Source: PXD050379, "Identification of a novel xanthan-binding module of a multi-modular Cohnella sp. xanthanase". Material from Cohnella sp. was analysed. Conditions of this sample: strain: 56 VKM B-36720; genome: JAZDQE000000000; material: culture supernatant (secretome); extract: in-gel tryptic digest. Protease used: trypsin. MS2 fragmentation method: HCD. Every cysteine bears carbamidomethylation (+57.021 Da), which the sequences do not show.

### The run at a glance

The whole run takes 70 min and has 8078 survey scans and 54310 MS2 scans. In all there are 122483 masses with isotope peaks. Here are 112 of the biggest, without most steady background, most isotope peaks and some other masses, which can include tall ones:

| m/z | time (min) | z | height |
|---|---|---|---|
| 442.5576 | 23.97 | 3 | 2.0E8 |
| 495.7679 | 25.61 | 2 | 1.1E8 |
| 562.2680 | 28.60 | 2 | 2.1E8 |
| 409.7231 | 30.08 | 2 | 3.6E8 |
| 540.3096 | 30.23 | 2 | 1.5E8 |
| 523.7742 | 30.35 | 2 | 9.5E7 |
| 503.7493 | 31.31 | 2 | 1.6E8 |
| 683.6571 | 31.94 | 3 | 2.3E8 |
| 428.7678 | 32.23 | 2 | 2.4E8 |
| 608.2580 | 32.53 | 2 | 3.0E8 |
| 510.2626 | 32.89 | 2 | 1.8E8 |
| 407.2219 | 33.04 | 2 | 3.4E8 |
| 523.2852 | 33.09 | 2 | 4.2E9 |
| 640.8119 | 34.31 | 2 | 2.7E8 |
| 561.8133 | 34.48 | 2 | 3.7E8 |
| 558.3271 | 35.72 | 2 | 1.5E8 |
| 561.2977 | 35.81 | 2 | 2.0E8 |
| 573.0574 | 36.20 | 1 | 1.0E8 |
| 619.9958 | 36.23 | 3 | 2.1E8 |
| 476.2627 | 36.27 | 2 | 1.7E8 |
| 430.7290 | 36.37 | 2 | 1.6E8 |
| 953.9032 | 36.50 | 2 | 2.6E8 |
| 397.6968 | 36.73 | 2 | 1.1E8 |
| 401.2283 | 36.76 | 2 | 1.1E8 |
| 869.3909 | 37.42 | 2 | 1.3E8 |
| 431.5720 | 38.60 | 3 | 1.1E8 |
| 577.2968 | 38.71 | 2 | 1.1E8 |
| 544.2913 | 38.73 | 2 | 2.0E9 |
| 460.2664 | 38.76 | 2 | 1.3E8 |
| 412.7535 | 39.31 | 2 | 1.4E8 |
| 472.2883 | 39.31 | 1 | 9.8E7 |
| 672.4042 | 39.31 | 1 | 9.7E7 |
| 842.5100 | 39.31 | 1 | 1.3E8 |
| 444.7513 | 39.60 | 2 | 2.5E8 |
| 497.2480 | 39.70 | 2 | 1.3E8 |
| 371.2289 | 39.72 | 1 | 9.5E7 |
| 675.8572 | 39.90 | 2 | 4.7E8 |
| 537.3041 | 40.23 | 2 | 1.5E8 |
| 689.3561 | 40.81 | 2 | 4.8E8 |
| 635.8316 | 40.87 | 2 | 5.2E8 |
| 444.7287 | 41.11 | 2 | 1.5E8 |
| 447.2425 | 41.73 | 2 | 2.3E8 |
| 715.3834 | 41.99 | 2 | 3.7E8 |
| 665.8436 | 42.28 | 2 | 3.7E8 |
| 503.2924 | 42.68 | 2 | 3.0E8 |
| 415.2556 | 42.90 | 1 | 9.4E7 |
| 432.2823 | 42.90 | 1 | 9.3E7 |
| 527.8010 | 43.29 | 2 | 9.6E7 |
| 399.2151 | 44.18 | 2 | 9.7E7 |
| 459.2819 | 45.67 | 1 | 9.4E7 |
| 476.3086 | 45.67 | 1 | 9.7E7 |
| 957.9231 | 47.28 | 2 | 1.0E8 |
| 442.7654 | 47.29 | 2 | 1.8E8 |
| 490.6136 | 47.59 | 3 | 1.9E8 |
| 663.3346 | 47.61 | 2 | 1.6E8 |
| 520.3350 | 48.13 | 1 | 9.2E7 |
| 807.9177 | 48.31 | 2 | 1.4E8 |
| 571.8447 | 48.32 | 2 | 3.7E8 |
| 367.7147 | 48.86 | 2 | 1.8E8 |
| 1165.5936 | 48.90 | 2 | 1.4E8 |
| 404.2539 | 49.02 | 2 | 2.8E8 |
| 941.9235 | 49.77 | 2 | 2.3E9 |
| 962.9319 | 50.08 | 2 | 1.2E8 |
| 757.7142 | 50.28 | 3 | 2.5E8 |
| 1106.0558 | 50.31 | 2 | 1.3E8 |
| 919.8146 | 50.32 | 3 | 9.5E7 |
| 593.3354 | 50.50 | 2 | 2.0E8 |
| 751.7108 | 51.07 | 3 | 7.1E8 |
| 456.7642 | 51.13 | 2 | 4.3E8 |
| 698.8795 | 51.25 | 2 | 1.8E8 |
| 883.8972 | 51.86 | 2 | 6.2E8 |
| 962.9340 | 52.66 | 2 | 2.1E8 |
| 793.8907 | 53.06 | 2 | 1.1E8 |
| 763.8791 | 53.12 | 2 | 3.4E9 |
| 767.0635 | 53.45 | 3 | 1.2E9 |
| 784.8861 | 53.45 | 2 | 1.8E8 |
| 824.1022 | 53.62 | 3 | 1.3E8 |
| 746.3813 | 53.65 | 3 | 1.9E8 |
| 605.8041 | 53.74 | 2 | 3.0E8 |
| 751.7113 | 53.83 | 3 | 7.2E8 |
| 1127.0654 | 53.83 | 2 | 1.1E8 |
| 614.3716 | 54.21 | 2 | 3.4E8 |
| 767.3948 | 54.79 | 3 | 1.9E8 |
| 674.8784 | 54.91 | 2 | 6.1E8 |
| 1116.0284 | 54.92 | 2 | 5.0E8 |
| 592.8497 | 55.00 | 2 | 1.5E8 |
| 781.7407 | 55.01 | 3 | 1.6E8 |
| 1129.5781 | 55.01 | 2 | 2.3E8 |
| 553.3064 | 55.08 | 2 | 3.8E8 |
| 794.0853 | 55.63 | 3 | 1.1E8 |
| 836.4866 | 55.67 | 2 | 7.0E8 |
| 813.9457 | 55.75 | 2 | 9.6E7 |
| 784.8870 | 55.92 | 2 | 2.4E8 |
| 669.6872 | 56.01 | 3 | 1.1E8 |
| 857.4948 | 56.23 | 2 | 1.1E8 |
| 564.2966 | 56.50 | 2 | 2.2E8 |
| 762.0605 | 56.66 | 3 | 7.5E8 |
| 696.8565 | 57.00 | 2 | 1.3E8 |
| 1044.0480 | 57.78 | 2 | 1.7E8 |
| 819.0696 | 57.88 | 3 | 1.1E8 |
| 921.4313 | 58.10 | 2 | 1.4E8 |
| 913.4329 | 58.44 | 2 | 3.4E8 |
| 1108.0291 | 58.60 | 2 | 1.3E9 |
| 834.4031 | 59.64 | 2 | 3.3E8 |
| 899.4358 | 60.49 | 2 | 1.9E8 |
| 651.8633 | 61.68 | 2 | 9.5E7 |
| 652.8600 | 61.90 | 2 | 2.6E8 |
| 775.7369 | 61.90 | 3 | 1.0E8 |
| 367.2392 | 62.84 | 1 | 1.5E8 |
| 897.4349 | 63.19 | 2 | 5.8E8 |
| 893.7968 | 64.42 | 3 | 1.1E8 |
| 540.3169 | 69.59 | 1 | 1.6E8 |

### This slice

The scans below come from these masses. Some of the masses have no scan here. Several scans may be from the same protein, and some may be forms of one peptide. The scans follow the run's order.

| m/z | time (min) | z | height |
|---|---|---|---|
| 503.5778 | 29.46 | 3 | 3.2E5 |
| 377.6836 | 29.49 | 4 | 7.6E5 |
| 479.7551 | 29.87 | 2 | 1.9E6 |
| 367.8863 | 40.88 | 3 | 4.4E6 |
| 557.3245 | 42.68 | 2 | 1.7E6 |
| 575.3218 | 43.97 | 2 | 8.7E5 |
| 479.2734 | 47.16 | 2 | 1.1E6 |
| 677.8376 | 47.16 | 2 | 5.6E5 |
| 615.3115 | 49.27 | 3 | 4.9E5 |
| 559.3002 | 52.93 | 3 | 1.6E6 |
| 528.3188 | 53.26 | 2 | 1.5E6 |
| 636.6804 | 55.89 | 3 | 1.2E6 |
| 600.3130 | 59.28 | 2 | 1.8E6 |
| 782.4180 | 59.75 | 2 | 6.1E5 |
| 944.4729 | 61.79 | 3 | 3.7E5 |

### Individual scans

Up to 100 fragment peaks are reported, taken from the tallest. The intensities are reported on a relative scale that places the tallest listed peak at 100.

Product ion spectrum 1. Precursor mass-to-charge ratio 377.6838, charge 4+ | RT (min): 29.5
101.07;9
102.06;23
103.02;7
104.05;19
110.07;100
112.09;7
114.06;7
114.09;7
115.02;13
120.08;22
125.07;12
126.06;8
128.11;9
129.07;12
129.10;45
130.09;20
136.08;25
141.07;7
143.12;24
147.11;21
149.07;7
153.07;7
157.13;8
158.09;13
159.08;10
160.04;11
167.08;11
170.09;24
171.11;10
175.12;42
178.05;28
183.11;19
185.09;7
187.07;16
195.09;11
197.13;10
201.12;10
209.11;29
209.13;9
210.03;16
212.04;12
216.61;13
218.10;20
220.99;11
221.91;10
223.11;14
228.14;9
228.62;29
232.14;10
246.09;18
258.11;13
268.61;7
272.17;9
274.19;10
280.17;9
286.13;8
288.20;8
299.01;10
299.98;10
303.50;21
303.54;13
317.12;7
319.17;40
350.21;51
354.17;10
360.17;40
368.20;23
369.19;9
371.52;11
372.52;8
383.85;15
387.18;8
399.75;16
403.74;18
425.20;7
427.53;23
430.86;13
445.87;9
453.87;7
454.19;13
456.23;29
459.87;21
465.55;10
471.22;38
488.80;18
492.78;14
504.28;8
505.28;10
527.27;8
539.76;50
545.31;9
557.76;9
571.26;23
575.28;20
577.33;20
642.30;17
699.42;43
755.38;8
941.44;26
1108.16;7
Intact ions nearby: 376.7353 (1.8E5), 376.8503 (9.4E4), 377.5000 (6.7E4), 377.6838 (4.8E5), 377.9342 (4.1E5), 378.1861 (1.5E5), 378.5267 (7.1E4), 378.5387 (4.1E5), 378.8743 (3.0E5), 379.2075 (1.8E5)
Fragment matches: {"immonium E": 102.06, "immonium M": 104.05, "immonium H": 110.07, "immonium R-NH3": 112.09, "y1-NH3": 158.09, "y1": 175.12, "b2": 228.14, "y4^2": 228.62, "y2": 232.14, "y5^2": 286.13, "y3": 319.17, "y10^3": 360.17, "y7-H2O^2": 369.19, "y11^3": 383.85, "b8-NH3^2": 425.20, "y12^3": 427.53, "y4": 456.23, "y13^3": 465.55, "y9^2": 471.22, "y10^2": 539.76, "y5": 571.26, "y11^2": 575.28, "y6": 642.30, "y7": 755.38}
Rank 1: LNMAHGELADHSGR (99%)
Protein: Pyruvate kinase (pyk, A0ABT6TGY2, Cohnella hashimotonis)

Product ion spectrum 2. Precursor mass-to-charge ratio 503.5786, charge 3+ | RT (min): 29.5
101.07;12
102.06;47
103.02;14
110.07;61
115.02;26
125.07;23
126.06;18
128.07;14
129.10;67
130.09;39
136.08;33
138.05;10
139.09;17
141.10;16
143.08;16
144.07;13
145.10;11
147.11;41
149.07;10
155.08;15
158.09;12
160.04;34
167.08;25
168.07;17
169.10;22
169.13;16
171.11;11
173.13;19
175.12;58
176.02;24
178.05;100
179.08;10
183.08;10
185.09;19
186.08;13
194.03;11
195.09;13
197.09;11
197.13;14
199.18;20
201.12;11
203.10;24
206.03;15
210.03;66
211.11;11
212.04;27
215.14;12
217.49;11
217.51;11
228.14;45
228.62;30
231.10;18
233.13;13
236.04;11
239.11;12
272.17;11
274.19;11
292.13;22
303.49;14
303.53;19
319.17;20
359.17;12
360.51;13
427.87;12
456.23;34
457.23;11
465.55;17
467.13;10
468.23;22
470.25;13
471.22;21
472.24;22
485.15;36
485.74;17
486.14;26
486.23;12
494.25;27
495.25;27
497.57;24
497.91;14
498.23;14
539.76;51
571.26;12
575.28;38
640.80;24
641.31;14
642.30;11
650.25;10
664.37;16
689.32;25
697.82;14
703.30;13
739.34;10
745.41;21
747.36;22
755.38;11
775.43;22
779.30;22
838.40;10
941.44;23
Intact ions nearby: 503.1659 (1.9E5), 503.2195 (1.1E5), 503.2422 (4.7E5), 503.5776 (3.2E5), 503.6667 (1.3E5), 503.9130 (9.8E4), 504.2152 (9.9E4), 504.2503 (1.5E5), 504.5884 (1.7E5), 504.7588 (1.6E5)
Fragment matches: {"immonium E": 102.06, "immonium H": 110.07, "y1-NH3": 158.09, "y1": 175.12, "b2-NH3": 211.11, "b2": 228.14, "y4^2": 228.62, "y3": 319.17, "b3": 359.17, "y4": 456.23, "y13^3": 465.55, "y9^2": 471.22, "precursor-NH3^3": 497.57, "y10^2": 539.76, "y5": 571.26, "y11^2": 575.28, "y12^2": 640.80, "y6": 642.30, "y13^2": 697.82, "y7": 755.38, "y9": 941.44}
Rank 1: LNMAHGELADHSGR as its M+1 isotope (99%)
Protein: Pyruvate kinase (pyk, A0ABT6TGY2, Cohnella hashimotonis)

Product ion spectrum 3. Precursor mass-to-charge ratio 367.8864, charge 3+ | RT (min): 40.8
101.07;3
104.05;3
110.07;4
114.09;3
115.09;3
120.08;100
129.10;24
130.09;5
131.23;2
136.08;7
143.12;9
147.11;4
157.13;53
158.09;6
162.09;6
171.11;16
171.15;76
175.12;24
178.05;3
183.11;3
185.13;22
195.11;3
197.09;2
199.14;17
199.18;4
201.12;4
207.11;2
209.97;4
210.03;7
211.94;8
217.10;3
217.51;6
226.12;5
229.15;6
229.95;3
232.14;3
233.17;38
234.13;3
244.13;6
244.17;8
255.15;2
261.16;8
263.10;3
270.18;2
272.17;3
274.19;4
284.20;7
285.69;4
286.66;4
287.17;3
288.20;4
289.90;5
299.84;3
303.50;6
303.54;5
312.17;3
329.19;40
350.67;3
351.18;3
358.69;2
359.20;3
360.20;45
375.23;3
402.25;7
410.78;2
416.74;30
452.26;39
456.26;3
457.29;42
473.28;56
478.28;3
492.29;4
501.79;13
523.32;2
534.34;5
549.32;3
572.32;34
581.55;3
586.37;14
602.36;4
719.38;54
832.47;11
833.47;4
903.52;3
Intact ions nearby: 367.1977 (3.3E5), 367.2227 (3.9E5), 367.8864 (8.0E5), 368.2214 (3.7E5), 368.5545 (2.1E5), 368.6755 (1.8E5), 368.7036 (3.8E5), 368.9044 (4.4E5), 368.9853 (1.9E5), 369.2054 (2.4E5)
Fragment matches: {"immonium F": 120.08, "int(VA-CO)": 143.12, "int(AL-CO)": 157.13, "y1-NH3": 158.09, "int(VA)": 171.11, "a2": 171.15, "y1": 175.12, "int(AL)": 185.13, "b2": 199.14, "y4^2": 229.15, "y2": 232.14, "int(LF-CO)": 233.17, "int(DK)": 244.13, "int(LF)": 261.16, "int(FD)": 263.10, "b3": 270.18, "int(VAL)": 284.20, "y5^2": 286.66, "y3-NH3": 312.17, "y3": 329.19, "y6^2": 360.20, "y7^2": 416.74, "y8^2": 452.26, "y4": 457.29, "y9^2": 501.79, "y5": 572.32, "y6": 719.38, "y7": 832.47}
Rank 1: VVALFDKPGR (99%)
Protein: Hypoxanthine phosphoribosyltransferase (hpt, A0ABT6TS70, Cohnella hashimotonis)

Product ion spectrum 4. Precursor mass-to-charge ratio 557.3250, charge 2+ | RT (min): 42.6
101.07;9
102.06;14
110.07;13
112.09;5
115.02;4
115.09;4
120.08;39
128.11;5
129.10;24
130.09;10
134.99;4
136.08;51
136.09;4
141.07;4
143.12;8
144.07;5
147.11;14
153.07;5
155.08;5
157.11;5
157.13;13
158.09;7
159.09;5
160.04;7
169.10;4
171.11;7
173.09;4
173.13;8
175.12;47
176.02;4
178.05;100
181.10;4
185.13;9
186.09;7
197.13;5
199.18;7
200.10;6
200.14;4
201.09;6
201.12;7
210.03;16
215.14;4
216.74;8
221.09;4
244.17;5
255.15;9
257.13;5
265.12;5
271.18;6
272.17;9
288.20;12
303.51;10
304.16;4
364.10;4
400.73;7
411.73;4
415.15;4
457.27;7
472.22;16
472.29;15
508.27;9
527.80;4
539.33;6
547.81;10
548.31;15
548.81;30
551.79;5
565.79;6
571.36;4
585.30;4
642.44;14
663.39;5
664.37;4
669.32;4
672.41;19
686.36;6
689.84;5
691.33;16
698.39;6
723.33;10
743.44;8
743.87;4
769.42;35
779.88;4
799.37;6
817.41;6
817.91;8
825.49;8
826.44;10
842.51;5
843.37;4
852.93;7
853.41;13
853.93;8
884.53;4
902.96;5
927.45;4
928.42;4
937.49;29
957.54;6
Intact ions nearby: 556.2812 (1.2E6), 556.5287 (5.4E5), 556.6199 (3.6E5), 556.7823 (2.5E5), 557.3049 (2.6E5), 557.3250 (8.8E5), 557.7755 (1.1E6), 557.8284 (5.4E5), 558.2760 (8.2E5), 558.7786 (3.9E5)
Fragment matches: {"immonium Q": 101.07, "immonium E": 102.06, "immonium R-NH3": 112.09, "y1-H2O": 157.11, "y1-NH3": 158.09, "y1": 175.12, "y2-NH3": 271.18, "y2": 288.20, "b4": 472.22, "precursor-H2O^2": 548.31, "precursor-NH3^2": 548.81, "b5": 585.30, "y5": 642.44, "b6": 698.39, "b7": 826.44, "y8": 957.54}
Rank 1: RAEDILQIR (75%)
Protein: Pyruvate kinase (pyk, A0ABT6TGY2, Cohnella hashimotonis), if the peptide is right

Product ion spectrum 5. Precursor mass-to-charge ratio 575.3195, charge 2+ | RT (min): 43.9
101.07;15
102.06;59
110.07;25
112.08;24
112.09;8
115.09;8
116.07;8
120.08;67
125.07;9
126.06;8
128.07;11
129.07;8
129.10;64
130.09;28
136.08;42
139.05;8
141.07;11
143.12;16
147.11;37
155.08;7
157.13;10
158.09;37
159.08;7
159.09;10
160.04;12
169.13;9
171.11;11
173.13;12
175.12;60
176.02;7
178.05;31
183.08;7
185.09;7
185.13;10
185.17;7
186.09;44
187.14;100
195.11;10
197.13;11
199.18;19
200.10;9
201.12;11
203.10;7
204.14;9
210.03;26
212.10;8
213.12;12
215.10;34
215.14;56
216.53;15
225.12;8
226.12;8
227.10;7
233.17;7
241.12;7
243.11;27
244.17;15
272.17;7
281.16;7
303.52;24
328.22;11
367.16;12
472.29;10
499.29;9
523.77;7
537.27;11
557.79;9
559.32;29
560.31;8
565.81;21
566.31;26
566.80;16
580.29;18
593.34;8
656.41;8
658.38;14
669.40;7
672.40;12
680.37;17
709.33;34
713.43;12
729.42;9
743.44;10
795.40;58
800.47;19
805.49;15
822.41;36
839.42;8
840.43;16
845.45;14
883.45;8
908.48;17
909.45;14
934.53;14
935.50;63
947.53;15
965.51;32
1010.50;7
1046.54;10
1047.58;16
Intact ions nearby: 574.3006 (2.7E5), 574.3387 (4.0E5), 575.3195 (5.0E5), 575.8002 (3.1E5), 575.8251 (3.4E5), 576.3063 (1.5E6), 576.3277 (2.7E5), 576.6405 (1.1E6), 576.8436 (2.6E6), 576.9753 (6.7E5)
Fragment matches: {"immonium Q": 101.07, "immonium E": 102.06, "immonium R-NH3": 112.09, "immonium Y": 136.08, "y1-NH3": 158.09, "y1": 175.12, "a2": 187.14, "b2-H2O": 197.13, "b2": 215.14, "b3": 328.22, "y4": 580.29, "y5": 709.33, "y6": 822.41, "y7": 935.50}
Rank 1: TILLEQNYR (95%)
Protein: ATP-dependent DNA helicase (pcrA, A0ABT6TU97, Cohnella hashimotonis)

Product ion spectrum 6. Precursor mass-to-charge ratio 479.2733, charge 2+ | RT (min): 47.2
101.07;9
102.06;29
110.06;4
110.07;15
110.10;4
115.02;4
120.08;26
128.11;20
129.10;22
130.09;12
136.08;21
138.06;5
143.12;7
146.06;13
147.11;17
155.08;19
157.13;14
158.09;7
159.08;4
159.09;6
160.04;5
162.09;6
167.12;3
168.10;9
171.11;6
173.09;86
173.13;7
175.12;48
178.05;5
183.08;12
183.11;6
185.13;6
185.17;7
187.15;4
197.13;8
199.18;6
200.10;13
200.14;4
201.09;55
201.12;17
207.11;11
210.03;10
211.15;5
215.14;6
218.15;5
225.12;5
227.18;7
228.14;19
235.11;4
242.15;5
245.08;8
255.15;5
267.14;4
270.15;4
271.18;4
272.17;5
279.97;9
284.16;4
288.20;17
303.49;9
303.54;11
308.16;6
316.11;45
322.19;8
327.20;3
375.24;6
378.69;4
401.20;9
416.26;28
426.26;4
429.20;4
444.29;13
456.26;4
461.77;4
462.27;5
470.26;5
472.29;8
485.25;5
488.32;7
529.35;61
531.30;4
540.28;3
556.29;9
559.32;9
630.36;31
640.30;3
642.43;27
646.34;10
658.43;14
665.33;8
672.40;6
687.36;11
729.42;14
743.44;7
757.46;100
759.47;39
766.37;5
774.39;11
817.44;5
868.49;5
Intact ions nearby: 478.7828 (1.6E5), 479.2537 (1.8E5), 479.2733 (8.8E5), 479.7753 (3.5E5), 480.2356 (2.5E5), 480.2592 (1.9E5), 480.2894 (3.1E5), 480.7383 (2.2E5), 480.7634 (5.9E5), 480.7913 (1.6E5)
Fragment matches: {"immonium Q": 101.07, "immonium E": 102.06, "y1-NH3": 158.09, "a2": 173.09, "y1": 175.12, "b2-H2O": 183.08, "b2": 201.09, "y2-NH3": 271.18, "y2": 288.20, "b3": 316.11, "a4": 401.20, "y3": 416.26, "b4": 429.20, "int(DILQ)": 470.26, "y4": 529.35, "y5": 642.43, "y6": 757.46, "y7-H2O": 868.49}
Rank 1: AEDILQIR (99%)
Protein: Pyruvate kinase (pyk, A0ABT6TGY2, Cohnella hashimotonis)

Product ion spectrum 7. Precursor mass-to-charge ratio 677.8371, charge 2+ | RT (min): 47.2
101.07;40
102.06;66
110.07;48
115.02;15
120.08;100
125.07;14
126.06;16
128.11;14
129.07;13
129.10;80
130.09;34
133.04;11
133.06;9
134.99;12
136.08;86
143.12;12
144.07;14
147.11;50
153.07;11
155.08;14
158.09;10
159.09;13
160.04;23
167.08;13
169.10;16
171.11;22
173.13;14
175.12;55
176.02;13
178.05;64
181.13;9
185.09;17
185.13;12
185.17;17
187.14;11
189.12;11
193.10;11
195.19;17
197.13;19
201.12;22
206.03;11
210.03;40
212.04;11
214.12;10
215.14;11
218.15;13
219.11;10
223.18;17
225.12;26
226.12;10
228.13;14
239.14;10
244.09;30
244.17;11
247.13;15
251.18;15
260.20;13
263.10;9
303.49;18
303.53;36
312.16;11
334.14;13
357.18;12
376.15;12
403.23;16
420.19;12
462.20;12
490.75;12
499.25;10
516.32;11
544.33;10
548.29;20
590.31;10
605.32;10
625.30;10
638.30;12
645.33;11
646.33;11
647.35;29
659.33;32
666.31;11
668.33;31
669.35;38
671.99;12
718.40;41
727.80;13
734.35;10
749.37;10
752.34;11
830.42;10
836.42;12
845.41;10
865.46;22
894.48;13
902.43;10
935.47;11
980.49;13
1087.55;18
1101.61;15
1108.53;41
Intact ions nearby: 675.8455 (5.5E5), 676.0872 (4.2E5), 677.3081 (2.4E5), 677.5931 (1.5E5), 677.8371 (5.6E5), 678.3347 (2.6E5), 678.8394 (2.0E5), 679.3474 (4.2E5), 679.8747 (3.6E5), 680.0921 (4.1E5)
Fragment matches: no assignments
Rank 1: unknown

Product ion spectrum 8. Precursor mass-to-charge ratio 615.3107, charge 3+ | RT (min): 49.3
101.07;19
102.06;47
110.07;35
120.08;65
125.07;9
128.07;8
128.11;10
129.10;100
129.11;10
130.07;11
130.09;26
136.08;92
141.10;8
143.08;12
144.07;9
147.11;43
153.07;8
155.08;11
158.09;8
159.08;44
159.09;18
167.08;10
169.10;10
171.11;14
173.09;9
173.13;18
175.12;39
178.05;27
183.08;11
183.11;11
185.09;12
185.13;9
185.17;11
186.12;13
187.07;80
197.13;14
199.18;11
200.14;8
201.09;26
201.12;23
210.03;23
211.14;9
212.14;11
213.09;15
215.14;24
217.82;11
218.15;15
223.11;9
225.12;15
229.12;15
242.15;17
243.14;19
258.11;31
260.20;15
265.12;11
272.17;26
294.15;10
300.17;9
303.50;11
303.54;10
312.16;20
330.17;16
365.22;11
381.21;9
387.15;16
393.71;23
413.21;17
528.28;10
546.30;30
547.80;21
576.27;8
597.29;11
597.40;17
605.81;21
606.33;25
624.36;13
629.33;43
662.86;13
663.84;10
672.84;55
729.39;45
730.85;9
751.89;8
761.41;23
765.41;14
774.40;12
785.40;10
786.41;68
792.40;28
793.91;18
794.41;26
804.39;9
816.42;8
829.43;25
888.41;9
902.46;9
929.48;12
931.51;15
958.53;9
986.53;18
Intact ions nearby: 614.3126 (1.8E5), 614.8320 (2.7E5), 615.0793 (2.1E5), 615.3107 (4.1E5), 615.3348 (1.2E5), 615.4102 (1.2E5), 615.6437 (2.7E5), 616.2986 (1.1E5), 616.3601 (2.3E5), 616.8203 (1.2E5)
Fragment matches: {"immonium Q": 101.07, "immonium E": 102.06, "immonium H": 110.07, "immonium R": 129.11, "immonium Y": 136.08, "y1-NH3": 158.09, "a2": 159.08, "y1": 175.12, "b2": 187.07, "b3": 258.11, "int(ELS-H2O)": 312.16, "int(ELS)": 330.17, "y6^2": 381.21, "b4": 387.15, "y9^2": 547.80, "y5": 624.36, "y10^2": 629.33, "y11-H2O^2": 663.84, "y11^2": 672.84, "y12^2": 729.39, "y6": 761.41, "y13-NH3^2": 785.40, "y13^2": 793.91, "y13^2 13C": 794.41, "y14^2": 829.43}
Rank 1: DAAELSYYGLHALQHR (99%)
Protein: Amidophosphoribosyltransferase (purF, A0ABT6TMV6, Cohnella hashimotonis)

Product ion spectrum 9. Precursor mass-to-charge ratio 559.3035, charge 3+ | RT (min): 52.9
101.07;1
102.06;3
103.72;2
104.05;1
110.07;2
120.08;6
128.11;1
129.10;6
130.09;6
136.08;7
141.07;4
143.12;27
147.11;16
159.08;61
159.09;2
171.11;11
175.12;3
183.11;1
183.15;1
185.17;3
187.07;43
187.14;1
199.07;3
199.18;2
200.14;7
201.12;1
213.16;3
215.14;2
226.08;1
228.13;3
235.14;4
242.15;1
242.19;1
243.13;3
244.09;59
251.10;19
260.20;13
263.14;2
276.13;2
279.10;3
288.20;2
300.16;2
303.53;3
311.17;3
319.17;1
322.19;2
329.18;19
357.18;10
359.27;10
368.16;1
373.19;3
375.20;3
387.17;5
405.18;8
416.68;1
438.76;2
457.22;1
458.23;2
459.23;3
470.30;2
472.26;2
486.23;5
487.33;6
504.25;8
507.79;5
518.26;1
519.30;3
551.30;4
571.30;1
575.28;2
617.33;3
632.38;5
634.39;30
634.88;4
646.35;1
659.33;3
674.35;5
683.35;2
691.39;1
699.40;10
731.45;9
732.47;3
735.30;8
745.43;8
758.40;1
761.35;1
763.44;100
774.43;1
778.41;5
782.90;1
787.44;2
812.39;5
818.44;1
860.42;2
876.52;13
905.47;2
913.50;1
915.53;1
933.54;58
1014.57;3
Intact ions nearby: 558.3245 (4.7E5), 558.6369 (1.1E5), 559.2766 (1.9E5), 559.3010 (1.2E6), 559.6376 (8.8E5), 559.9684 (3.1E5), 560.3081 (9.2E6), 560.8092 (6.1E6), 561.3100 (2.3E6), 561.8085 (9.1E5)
Fragment matches: {"immonium E": 102.06, "y1-H2O": 129.10, "y1-NH3": 130.09, "immonium Y": 136.08, "y1": 147.11, "y2-H2O": 242.19, "a2": 251.10, "y2": 260.20, "b2": 279.10, "y3": 359.27, "b6^2": 368.16, "b7^2": 416.68, "y4": 519.30, "y5": 632.38, "y11^2": 634.88, "y12^2": 699.40, "y6": 731.45, "b6": 735.30}
Rank 1: DYEGRNPLVICVLK (99%)
Protein: Hypoxanthine phosphoribosyltransferase (hpt, A0ABT6TS70, Cohnella hashimotonis)

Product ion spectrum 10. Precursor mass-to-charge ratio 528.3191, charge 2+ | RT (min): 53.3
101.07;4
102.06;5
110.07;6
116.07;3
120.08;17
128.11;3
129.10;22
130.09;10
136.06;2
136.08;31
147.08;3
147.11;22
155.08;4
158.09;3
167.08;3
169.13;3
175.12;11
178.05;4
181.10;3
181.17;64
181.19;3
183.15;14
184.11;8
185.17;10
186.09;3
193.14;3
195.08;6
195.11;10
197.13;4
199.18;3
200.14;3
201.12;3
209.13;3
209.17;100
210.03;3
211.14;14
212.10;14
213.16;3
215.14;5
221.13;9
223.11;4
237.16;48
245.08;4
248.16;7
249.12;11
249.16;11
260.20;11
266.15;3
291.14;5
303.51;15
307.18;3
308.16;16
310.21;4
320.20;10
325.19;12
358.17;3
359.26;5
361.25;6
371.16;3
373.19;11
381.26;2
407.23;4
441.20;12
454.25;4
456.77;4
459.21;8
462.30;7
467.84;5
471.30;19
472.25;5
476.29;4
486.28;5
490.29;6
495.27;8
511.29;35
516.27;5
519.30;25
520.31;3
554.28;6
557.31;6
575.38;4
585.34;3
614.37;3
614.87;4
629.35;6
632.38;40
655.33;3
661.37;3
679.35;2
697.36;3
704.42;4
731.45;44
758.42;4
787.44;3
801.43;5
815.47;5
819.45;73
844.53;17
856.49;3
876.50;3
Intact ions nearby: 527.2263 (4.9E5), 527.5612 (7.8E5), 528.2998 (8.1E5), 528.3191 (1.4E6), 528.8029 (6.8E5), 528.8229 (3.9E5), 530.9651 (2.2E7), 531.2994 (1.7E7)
Relative to scan 9, this peptide measures about 620.27 Da lighter. Shared peaks include scan 9's y1, y2, y3, y4, y5 and y6.
Fragment matches: {"y1-H2O": 129.10, "y1-NH3": 130.09, "y1": 147.11, "a2": 184.11, "b2-NH3": 195.08, "b2": 212.10, "y2": 260.20, "b3-H2O": 307.18, "b3-NH3": 308.16, "int(PLV)": 310.21, "b3": 325.19, "y3": 359.26, "int(VIC)": 373.19, "b4-NH3": 407.23, "y8^2": 471.30, "int(LVIC)": 486.28, "y4": 519.30, "b5-NH3": 520.31, "y5": 632.38, "b6-H2O": 679.35, "b6": 697.36, "y6": 731.45, "y7": 844.53}
Rank 1: NPLVICVLK (99%)
Protein: Hypoxanthine phosphoribosyltransferase (hpt, A0ABT6TS70, Cohnella hashimotonis)

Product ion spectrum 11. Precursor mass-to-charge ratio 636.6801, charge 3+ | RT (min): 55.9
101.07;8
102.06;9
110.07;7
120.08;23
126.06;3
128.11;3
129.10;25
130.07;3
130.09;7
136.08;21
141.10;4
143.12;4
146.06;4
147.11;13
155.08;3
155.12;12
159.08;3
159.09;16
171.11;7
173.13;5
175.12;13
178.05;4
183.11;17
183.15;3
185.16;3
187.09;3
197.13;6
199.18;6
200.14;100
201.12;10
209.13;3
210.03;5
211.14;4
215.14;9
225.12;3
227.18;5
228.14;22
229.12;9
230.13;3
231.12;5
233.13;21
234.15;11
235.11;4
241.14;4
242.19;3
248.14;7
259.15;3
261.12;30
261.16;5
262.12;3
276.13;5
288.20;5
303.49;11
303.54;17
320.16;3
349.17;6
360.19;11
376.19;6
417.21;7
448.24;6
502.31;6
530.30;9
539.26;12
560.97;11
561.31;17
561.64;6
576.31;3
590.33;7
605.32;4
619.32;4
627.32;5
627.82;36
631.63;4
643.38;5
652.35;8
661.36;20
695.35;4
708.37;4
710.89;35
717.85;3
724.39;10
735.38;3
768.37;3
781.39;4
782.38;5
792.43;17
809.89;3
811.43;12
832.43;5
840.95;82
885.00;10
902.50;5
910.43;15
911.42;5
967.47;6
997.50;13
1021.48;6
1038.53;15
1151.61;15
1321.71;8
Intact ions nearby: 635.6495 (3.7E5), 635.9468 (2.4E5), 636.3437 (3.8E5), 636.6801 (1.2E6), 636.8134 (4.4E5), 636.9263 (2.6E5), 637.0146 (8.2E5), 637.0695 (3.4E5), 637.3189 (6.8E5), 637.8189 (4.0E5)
Fragment matches: {"immonium E": 102.06, "immonium Y": 136.08, "int(GI-CO)": 143.12, "int(GI)": 171.11, "y1": 175.12, "int(LP-CO)": 183.15, "int(IL-CO)": 199.18, "a2": 200.14, "int(LP)": 211.14, "int(IL)": 227.18, "b2": 228.14, "int(LK)": 242.19, "y4-H2O^2": 261.12, "int(YVG)": 320.16, "int(PYV)": 360.19, "y3": 376.19, "int(PYVG)": 417.21, "int(PYVGI)": 530.30, "y4": 539.26, "y14^3": 560.97, "y9^2": 576.31, "b6-NH3": 627.32, "y5": 652.35, "y11^2": 661.36, "y12^2": 710.89, "y6": 781.39, "y13^2": 792.43, "y14-NH3^2": 832.43, "y14^2": 840.95, "y7": 910.43, "y8-NH3": 1021.48, "y8": 1038.53, "y9": 1151.61, "y11": 1321.71}
Rank 1: NLPYVGILKEEIYSNR (99%)
Protein: Hypoxanthine phosphoribosyltransferase (hpt, A0ABT6TS70, Cohnella hashimotonis)

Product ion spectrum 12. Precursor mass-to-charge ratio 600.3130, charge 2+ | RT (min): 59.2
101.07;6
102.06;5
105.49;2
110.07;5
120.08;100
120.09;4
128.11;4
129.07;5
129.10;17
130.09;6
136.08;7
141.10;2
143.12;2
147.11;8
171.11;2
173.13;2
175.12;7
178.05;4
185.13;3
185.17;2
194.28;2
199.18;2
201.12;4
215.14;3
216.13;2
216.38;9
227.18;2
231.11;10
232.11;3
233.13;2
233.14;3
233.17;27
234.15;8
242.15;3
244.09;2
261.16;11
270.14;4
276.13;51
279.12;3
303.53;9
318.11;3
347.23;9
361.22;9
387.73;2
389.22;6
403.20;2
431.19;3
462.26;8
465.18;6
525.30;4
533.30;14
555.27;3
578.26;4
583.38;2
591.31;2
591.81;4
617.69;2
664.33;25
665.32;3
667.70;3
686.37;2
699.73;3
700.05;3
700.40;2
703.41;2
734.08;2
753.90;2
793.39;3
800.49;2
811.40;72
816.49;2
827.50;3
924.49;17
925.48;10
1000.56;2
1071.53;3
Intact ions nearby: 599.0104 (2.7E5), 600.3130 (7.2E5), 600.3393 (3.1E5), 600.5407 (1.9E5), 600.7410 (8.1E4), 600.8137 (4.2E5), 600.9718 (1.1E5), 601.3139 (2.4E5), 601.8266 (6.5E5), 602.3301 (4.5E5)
Fragment matches: {"a2": 101.07, "immonium F": 120.08, "b2": 129.07, "y1-H2O": 129.10, "y1-NH3": 130.09, "y1": 147.11, "int(LS-CO)": 173.13, "int(LS)": 201.12, "y2-H2O": 216.13, "int(FI-CO)": 233.17, "y2": 234.15, "int(FI)": 261.16, "b3": 276.13, "int(FM)": 279.12, "int(MAD)": 318.11, "y3": 347.23, "a4": 361.22, "b4": 389.22, "y4": 462.26, "int(FMAD)": 465.18, "y5": 533.30, "precursor-H2O^2": 591.31, "y6": 664.33, "y7-H2O": 793.39, "y7": 811.40, "y8": 924.49}
Rank 1: GAFIFMADLSK (99%)
Protein: Hypoxanthine phosphoribosyltransferase (hpt, A0ABT6TS70, Cohnella hashimotonis)

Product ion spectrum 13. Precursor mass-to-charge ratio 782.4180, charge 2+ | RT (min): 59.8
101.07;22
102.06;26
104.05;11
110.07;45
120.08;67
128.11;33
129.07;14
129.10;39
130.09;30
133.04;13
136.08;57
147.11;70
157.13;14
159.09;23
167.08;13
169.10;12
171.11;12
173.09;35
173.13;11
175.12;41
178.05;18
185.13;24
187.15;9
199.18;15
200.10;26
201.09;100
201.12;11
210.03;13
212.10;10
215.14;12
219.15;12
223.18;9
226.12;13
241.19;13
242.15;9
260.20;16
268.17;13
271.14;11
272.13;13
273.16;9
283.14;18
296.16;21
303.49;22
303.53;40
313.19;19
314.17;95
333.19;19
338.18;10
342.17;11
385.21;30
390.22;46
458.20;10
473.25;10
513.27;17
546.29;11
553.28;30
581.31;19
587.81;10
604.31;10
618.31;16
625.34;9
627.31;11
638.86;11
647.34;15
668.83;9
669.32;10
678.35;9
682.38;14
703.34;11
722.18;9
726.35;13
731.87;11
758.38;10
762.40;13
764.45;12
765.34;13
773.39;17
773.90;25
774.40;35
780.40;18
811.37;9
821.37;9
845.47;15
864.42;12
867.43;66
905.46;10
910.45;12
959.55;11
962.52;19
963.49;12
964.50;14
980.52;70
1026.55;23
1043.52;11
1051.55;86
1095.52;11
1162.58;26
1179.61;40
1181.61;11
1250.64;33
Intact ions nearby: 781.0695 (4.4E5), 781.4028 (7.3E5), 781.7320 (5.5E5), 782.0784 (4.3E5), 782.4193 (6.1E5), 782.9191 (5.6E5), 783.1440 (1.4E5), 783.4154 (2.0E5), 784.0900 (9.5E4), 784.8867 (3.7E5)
Fragment matches: {"immonium Q": 101.07, "immonium E": 102.06, "y1-H2O": 129.10, "y1-NH3": 130.09, "immonium Y": 136.08, "y1": 147.11, "int(LA-CO)": 157.13, "immonium W": 159.09, "a2": 173.09, "int(LS-CO)": 173.13, "int(LA)": 185.13, "int(AQ)": 200.10, "b2": 201.09, "int(LS)": 201.12, "int(AQA)": 271.14, "b3-H2O": 296.16, "int(LAQ)": 313.19, "b3": 314.17, "y2": 333.19, "b4": 385.21, "y3": 390.22, "b5": 513.27, "y4": 553.28, "y10-H2O^2": 581.31, "y12^2": 682.38, "precursor-NH3^2": 773.90, "precursor-NH3^2 13C": 774.40, "y6": 780.40, "y7": 867.43, "y8-H2O": 962.52, "y8-NH3": 963.49, "y8-NH3 13C": 964.50, "y8": 980.52, "y9": 1051.55, "y10-NH3": 1162.58, "y10": 1179.61, "y11": 1250.64}
Rank 1: AELAQALSNLYGWK (99%)
Protein: S-layer homology domain-containing protein (KB449_32335, A0ABT6TS36, Cohnella hashimotonis)

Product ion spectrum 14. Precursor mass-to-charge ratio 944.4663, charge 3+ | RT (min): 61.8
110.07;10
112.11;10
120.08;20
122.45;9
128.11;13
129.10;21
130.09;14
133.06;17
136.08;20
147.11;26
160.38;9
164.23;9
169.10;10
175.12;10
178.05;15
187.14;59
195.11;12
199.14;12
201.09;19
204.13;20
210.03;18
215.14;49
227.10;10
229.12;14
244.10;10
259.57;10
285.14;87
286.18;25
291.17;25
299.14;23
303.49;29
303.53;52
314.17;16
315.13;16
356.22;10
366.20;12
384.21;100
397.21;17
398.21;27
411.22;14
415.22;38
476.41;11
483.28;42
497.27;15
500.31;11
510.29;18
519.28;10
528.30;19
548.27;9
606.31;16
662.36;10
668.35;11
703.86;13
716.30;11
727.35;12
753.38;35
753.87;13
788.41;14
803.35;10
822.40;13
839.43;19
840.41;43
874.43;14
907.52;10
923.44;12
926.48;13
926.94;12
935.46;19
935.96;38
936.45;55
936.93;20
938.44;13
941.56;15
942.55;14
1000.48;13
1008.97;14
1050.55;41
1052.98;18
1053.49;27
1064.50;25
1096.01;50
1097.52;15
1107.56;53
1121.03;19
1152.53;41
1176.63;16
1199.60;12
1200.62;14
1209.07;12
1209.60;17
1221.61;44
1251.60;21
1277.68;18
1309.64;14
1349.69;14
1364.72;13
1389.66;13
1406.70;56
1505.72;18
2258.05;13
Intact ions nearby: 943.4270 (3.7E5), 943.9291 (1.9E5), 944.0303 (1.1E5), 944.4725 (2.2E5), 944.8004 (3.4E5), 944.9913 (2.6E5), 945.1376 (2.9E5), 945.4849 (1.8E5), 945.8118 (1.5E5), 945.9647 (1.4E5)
Fragment matches: no assignments
Rank 1: no confident match

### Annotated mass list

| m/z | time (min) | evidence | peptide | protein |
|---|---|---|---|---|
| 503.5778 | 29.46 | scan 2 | LNMAHGELADHSGR as its M+1 isotope | pyk |
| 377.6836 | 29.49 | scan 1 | LNMAHGELADHSGR | pyk |
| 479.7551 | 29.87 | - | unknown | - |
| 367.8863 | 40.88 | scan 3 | VVALFDKPGR | hpt |
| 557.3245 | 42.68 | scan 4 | RAEDILQIR (uncertain) | pyk, if the peptide is right |
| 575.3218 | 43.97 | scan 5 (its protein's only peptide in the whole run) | TILLEQNYR | pcrA (rests on one peptide) |
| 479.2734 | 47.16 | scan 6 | AEDILQIR | pyk |
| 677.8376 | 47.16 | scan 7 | unknown | - |
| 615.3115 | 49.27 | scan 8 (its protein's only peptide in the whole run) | DAAELSYYGLHALQHR | purF (rests on one peptide) |
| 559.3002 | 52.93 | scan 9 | DYEGRNPLVICVLK | hpt |
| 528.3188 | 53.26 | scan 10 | NPLVICVLK | hpt |
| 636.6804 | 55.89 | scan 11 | NLPYVGILKEEIYSNR | hpt |
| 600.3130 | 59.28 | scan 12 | GAFIFMADLSK | hpt |
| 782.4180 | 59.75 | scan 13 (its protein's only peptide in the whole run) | AELAQALSNLYGWK | S-layer homology domain-containing protein (A0ABT6TS36) (rests on one peptide) |
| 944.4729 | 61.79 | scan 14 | unknown | - |

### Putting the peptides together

- Scans 1, 2 and 6: 2 peptides of Pyruvate kinase (pyk, A0ABT6TGY2, Cohnella hashimotonis). These scans cover residues 33-46 and 194-201 of its 471 residues. Scan 4 may belong here too.
- Scans 3, 9, 10, 11 and 12: 5 peptides of Hypoxanthine phosphoribosyltransferase (hpt, A0ABT6TS70, Cohnella hashimotonis). These scans cover residues 29-53, 124-133 and 165-180 of its 180 residues.